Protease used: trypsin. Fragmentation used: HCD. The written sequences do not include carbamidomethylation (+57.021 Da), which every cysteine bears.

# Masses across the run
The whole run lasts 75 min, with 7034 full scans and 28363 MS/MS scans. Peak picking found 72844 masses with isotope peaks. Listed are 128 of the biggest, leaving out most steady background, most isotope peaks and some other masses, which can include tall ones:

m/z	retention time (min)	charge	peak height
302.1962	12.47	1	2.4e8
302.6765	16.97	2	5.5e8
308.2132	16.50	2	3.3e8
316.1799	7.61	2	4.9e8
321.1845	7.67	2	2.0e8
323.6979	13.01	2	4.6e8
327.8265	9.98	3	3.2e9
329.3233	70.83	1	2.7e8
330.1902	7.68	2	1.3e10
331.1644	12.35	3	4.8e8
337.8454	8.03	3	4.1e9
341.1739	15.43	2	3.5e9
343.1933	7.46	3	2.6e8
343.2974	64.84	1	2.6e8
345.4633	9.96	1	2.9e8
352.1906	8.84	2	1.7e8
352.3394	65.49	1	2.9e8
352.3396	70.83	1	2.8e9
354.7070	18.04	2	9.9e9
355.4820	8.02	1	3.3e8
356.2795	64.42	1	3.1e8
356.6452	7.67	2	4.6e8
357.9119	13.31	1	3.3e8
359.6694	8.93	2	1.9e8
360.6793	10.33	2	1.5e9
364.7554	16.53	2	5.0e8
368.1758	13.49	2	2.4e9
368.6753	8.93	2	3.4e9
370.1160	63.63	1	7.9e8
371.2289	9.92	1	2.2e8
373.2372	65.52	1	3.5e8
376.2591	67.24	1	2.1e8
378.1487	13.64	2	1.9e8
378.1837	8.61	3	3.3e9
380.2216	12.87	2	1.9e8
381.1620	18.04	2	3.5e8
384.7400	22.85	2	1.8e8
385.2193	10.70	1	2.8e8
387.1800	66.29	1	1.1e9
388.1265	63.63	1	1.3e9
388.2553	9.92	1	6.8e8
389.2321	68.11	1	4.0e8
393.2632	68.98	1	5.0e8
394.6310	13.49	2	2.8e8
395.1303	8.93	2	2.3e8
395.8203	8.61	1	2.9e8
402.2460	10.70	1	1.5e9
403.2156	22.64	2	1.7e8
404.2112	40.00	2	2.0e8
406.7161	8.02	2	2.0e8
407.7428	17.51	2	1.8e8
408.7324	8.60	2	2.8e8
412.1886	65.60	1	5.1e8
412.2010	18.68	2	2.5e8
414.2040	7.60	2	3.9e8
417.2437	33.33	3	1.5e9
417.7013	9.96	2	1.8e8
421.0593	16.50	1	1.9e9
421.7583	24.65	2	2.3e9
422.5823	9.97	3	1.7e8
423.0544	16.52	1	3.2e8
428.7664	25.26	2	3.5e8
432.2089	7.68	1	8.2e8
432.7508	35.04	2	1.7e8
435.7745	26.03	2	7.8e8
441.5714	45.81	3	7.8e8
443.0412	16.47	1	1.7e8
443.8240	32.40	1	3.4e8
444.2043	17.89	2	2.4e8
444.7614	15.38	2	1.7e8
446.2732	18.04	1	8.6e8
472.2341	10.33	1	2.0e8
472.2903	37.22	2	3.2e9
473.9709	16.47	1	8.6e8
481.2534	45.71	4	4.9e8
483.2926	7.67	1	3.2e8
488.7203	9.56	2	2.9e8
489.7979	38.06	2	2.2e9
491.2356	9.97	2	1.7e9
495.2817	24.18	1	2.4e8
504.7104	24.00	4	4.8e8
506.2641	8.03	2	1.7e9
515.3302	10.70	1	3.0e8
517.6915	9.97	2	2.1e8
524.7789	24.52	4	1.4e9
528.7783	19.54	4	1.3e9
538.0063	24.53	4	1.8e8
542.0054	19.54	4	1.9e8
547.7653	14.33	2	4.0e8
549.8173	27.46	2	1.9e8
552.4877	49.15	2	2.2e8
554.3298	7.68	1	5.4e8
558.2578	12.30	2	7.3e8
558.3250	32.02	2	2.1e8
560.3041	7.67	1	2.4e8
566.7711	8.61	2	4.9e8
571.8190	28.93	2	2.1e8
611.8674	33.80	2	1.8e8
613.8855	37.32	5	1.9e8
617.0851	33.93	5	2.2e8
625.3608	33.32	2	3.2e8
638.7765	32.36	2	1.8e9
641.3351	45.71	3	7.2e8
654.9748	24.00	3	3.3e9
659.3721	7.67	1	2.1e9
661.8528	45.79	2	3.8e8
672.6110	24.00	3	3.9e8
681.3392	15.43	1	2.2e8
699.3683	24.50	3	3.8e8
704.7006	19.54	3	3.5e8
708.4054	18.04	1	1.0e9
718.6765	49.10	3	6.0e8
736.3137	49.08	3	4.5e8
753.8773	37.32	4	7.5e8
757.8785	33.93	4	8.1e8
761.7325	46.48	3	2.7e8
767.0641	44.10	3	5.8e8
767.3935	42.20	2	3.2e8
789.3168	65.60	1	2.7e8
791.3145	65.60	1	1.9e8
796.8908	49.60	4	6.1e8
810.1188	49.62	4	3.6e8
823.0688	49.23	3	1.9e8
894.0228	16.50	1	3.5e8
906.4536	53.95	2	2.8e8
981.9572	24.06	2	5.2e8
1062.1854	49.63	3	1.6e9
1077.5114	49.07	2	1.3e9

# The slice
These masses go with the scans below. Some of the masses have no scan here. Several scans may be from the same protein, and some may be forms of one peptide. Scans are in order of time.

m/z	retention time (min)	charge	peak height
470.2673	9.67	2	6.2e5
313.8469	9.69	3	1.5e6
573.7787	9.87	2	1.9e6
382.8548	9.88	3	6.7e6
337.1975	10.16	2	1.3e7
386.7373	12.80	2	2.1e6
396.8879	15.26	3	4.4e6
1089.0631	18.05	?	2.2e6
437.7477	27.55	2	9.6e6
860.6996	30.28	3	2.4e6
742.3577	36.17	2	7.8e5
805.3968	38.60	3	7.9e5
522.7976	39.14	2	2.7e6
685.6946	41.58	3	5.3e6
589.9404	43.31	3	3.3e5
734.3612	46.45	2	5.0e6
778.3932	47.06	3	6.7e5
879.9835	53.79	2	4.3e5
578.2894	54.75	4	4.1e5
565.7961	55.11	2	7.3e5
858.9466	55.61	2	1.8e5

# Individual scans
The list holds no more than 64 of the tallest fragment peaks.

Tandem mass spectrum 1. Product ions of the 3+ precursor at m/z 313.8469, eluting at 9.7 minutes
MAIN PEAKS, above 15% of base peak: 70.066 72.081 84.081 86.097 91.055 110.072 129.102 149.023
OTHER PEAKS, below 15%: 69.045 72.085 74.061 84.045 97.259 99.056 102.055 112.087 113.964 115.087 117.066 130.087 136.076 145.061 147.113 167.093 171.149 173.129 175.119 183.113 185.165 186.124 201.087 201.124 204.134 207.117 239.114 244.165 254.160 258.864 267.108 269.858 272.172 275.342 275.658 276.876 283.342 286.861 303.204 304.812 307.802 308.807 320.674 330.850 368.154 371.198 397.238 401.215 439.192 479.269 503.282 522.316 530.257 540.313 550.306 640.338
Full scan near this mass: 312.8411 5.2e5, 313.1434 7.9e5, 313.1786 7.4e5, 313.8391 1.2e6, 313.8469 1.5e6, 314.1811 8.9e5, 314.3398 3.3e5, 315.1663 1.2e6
Fragment assignments:
mz,ion
147.113,y1
74.061,y1²⁺
204.134,y2
303.204,y3
503.282,y5
640.338,y6
320.674,y6²⁺
129.102,y1-H2O
130.087,y1-NH3
186.124,y2-H2O
185.165,a2
72.081,imm. V
84.045,imm. E-H2O
84.081,imm. K-NH3
86.097,imm. L/I
102.055,imm. E
110.072,imm. H
What it could be:
- VLSHEAVGK [secure]

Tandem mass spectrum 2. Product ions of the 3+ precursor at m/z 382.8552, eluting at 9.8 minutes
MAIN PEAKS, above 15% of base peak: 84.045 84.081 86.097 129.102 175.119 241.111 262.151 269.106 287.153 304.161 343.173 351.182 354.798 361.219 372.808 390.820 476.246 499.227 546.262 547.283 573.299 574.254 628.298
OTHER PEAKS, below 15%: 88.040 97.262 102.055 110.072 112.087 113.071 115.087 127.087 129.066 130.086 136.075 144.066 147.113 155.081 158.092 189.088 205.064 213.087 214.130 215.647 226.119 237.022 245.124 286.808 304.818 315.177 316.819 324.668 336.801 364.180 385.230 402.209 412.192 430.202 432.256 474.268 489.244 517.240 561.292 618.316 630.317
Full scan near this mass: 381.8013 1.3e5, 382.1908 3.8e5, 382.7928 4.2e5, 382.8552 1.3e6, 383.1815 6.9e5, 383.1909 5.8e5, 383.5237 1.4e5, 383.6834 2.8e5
Fragment assignments:
mz,ion
175.119,y1
262.151,y2
361.219,y3
476.246,y4
573.299,y5
287.153,y5²⁺
630.317,y6
214.130,b2
343.173,b3
430.202,b4
517.240,b5
574.254,b6
158.092,y1-NH3
245.124,y2-NH3
412.192,b4-H2O
499.227,b5-H2O
315.177,a3
402.209,a4
489.244,a5
546.262,a6
84.045,imm. E-H2O
88.040,imm. D
102.055,imm. E
112.087,imm. R-NH3
What it could be:
- RGESSGPDVSR [secure]

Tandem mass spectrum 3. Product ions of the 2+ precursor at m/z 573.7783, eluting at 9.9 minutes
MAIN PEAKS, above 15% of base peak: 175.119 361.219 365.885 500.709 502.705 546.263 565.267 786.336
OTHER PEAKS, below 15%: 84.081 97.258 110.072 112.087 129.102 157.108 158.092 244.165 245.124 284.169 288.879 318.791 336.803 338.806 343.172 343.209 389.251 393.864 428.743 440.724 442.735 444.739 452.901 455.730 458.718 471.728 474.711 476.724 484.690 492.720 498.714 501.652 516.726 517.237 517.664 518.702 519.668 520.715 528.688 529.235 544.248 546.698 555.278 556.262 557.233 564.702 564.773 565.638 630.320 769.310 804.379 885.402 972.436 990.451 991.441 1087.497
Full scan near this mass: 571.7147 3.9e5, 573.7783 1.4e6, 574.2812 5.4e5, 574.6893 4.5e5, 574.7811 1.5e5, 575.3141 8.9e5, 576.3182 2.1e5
Same neutral mass as scan 2, at another charge and at about the same time. The peaks in common include that scan's b3, b5, y1, y3 and y6.
Fragment assignments:
mz,ion
175.119,y1
361.219,y3
630.320,y6
804.379,y8
990.451,y10
343.172,b3
517.237,b5
786.336,b8
885.402,b9
972.436,b10
157.108,y1-H2O
158.092,y1-NH3
245.124,y2-NH3
343.209,y3-H2O
557.233,b6-NH3
769.310,b8-NH3
564.773,p-H2O²⁺
565.267,p-NH3²⁺
112.087,imm. R-NH3
What it could be:
- RGESSGPDVSR [secure]

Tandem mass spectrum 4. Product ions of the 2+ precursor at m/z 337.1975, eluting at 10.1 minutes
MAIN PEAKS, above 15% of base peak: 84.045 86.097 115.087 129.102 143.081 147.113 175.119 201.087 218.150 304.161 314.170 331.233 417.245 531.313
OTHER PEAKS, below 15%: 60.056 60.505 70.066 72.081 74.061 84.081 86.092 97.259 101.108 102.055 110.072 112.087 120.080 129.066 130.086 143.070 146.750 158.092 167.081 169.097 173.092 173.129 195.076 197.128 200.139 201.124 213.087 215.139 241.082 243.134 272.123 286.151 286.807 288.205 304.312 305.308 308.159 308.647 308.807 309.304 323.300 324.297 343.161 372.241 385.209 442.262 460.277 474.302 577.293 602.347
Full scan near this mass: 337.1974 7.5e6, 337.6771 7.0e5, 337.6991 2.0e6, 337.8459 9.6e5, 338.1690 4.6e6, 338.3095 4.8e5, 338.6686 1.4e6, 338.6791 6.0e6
Fragment assignments:
mz,ion
147.113,y1
218.150,y2
331.233,y3
460.277,y4
531.313,y5
602.347,y6
143.081,b2
343.161,b4
129.102,y1-H2O
130.086,y1-NH3
200.139,y2-H2O
201.124,y2-NH3
442.262,y4-H2O
115.087,a2
173.092,int AE-CO
201.087,int AE
215.139,int EI-CO
243.134,int EI
272.123,int AAE
314.170,int AEI
385.209,int AAEI
84.045,imm. E-H2O
84.081,imm. K-NH3
86.097,imm. L/I
101.108,imm. K
102.055,imm. E
What it could be:
- AAAEIAK [secure]

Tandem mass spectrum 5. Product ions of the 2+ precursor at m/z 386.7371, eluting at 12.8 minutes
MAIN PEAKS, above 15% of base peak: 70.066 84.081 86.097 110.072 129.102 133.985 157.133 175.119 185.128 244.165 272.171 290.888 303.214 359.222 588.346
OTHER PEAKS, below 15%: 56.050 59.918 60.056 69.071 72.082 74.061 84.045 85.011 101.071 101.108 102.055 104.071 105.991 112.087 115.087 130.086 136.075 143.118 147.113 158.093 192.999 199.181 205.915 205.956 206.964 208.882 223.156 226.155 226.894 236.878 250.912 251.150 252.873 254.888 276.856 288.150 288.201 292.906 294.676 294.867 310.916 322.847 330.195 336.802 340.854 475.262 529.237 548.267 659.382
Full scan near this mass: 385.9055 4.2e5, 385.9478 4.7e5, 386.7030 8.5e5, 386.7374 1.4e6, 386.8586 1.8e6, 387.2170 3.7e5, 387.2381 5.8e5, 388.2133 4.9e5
Fragment assignments:
mz,ion
175.119,y1
303.214,y2
475.262,y4
588.346,y5
294.676,y5²⁺
659.382,y6
330.195,y6²⁺
185.128,b2
158.093,y1-NH3
157.133,a2
84.081,imm. K-NH3
86.097,imm. L/I
101.108,imm. K
112.087,imm. R-NH3
What it could be:
- LALGDKR [probable]

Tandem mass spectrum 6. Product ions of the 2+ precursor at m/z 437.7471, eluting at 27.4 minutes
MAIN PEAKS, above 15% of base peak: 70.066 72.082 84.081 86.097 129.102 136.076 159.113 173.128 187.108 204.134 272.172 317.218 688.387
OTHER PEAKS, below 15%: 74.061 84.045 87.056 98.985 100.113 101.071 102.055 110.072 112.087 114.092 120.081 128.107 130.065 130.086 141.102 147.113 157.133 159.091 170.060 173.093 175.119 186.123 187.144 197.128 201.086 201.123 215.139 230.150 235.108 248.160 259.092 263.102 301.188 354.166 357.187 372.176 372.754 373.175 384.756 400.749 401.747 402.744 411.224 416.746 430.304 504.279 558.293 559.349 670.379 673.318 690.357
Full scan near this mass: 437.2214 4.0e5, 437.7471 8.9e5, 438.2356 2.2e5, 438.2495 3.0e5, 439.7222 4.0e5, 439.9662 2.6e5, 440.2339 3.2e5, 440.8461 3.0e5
Fragment assignments:
mz,ion
147.113,y1
204.134,y2
317.218,y3
430.304,y4
559.349,y5
688.387,y6
187.108,b2
129.102,y1-H2O
130.086,y1-NH3
186.123,y2-H2O
670.379,y6-H2O
159.113,a2
259.092,int EE
354.166,int EEI-H2O
372.176,int EEI
72.082,imm. V
84.045,imm. E-H2O
84.081,imm. K-NH3
86.097,imm. L/I
102.055,imm. E
What it could be:
- SVEEILGK [secure]

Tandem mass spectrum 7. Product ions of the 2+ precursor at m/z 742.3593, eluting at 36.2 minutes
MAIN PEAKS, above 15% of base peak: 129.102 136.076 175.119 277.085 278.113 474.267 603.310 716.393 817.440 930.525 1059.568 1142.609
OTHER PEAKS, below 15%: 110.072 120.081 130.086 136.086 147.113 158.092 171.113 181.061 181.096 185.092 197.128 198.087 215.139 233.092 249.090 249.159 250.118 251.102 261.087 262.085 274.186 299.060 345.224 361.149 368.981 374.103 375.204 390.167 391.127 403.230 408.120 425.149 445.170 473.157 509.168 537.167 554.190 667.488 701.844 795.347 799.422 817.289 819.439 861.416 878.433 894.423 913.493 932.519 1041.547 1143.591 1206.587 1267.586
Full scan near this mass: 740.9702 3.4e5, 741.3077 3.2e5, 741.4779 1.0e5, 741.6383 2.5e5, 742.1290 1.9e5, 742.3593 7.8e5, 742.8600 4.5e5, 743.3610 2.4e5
Fragment assignments: -
What it could be: no reliable match

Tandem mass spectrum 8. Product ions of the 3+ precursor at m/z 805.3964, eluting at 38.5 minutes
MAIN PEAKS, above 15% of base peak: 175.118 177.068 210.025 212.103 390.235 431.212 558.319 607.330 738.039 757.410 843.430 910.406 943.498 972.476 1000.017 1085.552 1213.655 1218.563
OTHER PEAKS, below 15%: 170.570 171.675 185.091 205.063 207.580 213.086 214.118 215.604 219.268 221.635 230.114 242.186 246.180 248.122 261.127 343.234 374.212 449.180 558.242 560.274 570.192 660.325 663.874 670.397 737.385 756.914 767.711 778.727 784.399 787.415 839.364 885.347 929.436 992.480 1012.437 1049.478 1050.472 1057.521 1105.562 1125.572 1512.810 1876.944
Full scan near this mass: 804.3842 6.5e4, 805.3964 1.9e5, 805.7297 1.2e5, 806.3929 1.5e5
Fragment assignments:
mz,ion
246.180,y2
390.235,y4
558.319,y6
843.430,y9
972.476,y10
1085.552,y11
1213.655,y12
607.330,y12²⁺
1000.017,y19²⁺
1057.521,y20²⁺
185.091,int PD-CO
212.103,int NP
213.086,int PD
242.186,int KL
What it could be:
- MAPDNGSEIWVKLEGNNPAGSVK via the M+1 peak [probable]

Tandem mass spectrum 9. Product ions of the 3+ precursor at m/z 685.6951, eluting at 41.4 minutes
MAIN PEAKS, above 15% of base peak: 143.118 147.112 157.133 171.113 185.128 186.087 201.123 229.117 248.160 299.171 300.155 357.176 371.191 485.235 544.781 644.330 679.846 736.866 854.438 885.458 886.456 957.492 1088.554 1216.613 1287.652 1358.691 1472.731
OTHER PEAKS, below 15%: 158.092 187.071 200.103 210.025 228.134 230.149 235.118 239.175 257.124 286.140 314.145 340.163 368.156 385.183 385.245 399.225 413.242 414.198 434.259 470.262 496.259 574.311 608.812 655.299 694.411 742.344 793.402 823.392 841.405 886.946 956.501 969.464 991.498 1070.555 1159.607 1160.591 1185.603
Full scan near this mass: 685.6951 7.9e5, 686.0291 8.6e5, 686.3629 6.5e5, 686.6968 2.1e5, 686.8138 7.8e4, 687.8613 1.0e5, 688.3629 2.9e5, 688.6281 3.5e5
Fragment assignments:
mz,ion
147.112,y1
248.160,y2
434.259,y4
694.411,y6
854.438,y7
991.498,y8
496.259,y8²⁺
1088.554,y9
544.781,y9²⁺
1159.607,y10
1216.613,y11
608.812,y11²⁺
1287.652,y12
644.330,y12²⁺
1358.691,y13
679.846,y13²⁺
1472.731,y14
736.866,y14²⁺
793.402,y15²⁺
886.456,y17²⁺
171.113,b2
399.225,b4
470.262,b5
230.149,y2-H2O
1070.555,y9-H2O
143.118,a2
157.133,int AI-CO
158.092,int NA-CO
185.128,int AI
186.087,int NA
187.071,int DA
200.103,int AAG
201.123,int LS
228.134,int IN
229.117,int ID
235.118,int PH
257.124,int NAA
299.171,int AIN
300.155,int AID
314.145,int NAAG
371.191,int AIDA
413.242,int IDAI
414.198,int DAIN
655.299,int PHCFL
What it could be:
- VAIDAINAAGAPHCFLSVTK [secure]

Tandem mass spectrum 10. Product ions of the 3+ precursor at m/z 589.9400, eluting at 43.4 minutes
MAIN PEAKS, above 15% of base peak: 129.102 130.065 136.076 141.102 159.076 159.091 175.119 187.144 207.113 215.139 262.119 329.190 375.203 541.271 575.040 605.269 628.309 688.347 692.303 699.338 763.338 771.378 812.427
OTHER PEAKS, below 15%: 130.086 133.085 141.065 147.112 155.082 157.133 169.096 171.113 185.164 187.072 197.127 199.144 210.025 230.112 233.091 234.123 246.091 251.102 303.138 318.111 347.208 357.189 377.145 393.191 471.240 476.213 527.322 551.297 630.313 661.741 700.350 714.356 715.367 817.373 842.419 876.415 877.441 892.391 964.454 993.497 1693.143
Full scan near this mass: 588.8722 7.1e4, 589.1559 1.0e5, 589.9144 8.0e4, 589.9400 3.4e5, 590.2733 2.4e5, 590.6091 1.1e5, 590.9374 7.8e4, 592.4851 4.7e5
Fragment assignments:
mz,ion
175.119,y1
393.191,y3
605.269,y5
303.138,y5²⁺
692.303,y6
763.338,y7
876.415,y8
187.072,b2
318.111,b3
892.391,b8
541.271,y5-CH4SO
699.338,y7-CH4SO
812.427,y8-CH4SO
159.076,a2
What it could be:
- GEMNFDVVIASPDAM[+15.9949]R [secure]
Apparently also in the isolation window: TQVVVLGAGPAGYSAAFR, 3+, precursor 588.65. Ions: b2 230.112, b5 527.322, y6 714.356, y7 771.378, y8 842.419

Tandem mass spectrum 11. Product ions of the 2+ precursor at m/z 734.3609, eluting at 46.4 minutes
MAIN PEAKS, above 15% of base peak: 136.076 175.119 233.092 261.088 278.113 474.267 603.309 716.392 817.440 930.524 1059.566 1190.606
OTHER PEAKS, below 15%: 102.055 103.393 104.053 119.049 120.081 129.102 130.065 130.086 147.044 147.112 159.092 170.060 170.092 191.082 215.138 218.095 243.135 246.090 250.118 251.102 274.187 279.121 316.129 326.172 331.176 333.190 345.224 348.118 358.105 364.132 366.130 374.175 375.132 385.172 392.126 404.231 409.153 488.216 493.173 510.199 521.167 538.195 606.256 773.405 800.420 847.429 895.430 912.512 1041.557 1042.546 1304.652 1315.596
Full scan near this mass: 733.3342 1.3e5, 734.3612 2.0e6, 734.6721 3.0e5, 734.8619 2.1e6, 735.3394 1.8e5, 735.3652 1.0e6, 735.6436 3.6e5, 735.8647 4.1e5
Fragment assignments: -
What it could be: unknown

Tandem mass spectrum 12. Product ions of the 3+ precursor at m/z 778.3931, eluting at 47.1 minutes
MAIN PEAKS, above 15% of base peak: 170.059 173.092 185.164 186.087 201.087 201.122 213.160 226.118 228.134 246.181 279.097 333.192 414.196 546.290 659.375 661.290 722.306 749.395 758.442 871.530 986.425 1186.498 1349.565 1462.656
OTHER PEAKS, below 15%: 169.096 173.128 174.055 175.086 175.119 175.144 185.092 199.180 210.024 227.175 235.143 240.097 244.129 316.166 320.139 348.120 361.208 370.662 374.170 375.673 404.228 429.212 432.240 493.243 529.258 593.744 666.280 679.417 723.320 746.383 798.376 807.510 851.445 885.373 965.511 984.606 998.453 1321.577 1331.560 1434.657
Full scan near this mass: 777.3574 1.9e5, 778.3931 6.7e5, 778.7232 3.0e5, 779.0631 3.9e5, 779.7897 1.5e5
Fragment assignments:
mz,ion
246.181,y2
361.208,y3
432.240,y4
546.290,y5
659.375,y6
758.442,y7
871.530,y8
984.606,y9
201.087,b2
798.376,b7
1186.498,b11
1349.565,b12
1462.656,b13
529.258,y5-NH3
1331.560,b12-H2O
666.280,b12-H2O²⁺
173.092,a2
1321.577,a12
1434.657,a13
185.164,int IV-CO
186.087,int NA
199.180,int II-CO
213.160,int IV
227.175,int II
228.134,int LN
244.129,int DK
279.097,int DY
414.196,int LNAD
429.212,int NADK
What it could be:
- AEYTPHVDTGDYIIVLNADKV [secure]

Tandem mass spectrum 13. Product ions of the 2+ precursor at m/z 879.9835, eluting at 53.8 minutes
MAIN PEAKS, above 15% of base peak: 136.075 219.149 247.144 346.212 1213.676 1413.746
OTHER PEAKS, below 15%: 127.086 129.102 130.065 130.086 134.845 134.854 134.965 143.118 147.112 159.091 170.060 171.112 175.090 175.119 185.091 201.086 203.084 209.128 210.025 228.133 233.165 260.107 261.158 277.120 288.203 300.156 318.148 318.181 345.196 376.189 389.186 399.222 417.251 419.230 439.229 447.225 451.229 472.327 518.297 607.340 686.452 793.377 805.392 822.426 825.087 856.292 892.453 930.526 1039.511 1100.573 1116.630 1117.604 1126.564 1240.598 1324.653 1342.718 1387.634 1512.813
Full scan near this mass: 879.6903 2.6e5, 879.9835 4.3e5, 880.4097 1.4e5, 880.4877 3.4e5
Fragment assignments:
mz,ion
175.119,y1
288.203,y2
472.327,y4
686.452,y6
930.526,y8
1116.630,y10
1213.676,y11
607.340,y11²⁺
1342.718,y12
1413.746,y13
1512.813,y14
247.144,b2
346.212,b3
417.251,b4
219.149,a2
143.118,int VA-CO
171.112,int VA
185.091,int PS
201.086,int AE
300.156,int VAE
318.181,int FVA
447.225,int FVAE
What it could be:
- VFVAEPSVEDTIAILR [secure]

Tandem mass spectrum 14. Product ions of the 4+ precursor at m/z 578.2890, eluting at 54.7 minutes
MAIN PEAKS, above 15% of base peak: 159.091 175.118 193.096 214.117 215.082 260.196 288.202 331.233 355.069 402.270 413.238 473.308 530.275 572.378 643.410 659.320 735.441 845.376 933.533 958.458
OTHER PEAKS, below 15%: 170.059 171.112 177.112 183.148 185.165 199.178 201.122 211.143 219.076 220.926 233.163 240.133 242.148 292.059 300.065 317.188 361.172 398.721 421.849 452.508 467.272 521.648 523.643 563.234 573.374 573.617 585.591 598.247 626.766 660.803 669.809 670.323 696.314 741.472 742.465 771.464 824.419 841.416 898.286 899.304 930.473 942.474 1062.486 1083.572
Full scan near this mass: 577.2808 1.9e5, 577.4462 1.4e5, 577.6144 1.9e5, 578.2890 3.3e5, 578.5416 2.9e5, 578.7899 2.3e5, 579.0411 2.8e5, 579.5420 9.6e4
Fragment assignments:
mz,ion
260.196,y2
331.233,y3
402.270,y4
473.308,y5
572.378,y6
643.410,y7
771.464,y9
735.441,y17²⁺
201.122,b3²⁺
530.275,b4
659.320,b5
898.286,b7
598.247,b10²⁺
626.766,b11²⁺
214.117,int AAA
242.148,int LAG
What it could be:
- RLMEEEGILAGISSGAAVAAALK + an iron(III) ion in place of three protons (+52.911 Da) (site open) [probable]

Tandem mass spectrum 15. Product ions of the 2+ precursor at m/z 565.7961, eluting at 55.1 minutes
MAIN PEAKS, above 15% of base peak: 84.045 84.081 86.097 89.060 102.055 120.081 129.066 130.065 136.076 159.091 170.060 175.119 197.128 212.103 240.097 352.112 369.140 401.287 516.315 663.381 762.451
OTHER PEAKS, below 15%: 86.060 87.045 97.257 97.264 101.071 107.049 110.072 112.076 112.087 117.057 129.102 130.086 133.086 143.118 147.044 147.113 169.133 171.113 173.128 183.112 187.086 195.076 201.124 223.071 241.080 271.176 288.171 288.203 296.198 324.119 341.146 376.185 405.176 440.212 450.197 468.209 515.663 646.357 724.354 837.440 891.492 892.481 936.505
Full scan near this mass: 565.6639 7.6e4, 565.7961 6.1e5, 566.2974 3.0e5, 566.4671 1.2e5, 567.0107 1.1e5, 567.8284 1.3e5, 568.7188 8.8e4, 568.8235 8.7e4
Fragment assignments:
mz,ion
175.119,y1
288.203,y2
401.287,y3
516.315,y4
663.381,y5
762.451,y6
891.492,y7
240.097,b2
369.140,b3
468.209,b4
271.176,y2-NH3
646.357,y5-NH3
223.071,b2-NH3
352.112,b3-NH3
450.197,b4-H2O
84.045,a1
212.103,a2
341.146,a3
440.212,a4
376.185,int EVF
86.097,imm. L/I
101.071,imm. Q
102.055,imm. E
112.087,imm. R-NH3
120.081,imm. F
What it could be:
- [-17.0265]-QQEVFDLIR [secure]

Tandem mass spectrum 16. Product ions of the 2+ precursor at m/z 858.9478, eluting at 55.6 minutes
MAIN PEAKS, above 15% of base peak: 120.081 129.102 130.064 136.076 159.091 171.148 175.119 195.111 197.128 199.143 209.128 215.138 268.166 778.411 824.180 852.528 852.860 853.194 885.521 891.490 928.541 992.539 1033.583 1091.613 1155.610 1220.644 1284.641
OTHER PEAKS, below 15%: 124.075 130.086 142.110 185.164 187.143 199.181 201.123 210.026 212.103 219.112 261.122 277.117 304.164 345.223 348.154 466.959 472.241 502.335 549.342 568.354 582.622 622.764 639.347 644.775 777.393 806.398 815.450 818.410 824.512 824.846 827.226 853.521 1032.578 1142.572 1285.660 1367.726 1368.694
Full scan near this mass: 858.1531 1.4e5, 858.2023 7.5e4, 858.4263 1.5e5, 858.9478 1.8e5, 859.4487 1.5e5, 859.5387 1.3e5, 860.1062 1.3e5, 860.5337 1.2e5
Fragment assignments:
mz,ion
175.119,y1
502.335,y4
778.411,y6
891.490,y7
992.539,y8
1155.610,y9
1284.641,y10
215.138,b2
928.541,y8-CH4SO
1091.613,y9-CH4SO
1220.644,y10-CH4SO
197.128,b2-H2O
268.166,b3-H2O
187.143,a2
348.154,int AFE
120.081,imm. F
136.076,imm. Y
What it could be:
- LTAFEYTIM[+15.9949]ETLIR [secure]

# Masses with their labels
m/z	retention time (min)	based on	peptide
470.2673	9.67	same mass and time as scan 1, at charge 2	VLSHEAVGK
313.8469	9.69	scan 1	VLSHEAVGK
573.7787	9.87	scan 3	RGESSGPDVSR
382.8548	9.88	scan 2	RGESSGPDVSR
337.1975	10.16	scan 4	AAAEIAK
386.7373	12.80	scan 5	LALGDKR
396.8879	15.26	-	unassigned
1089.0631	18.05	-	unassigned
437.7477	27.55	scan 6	SVEEILGK
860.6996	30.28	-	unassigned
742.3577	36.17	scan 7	unassigned
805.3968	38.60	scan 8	MAPDNGSEIWVKLEGNNPAGSVK via the M+1 peak
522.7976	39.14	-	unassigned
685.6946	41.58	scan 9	VAIDAINAAGAPHCFLSVTK
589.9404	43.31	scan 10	GEMNFDVVIASPDAM[+15.9949]R
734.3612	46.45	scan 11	unassigned
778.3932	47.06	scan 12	AEYTPHVDTGDYIIVLNADKV
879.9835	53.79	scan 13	VFVAEPSVEDTIAILR
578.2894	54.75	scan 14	RLMEEEGILAGISSGAAVAAALK plus an iron(III) ion in place of three protons (+52.911 Da), site not determined
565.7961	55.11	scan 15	[-17.0265]-QQEVFDLIR
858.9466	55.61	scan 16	LTAFEYTIM[+15.9949]ETLIR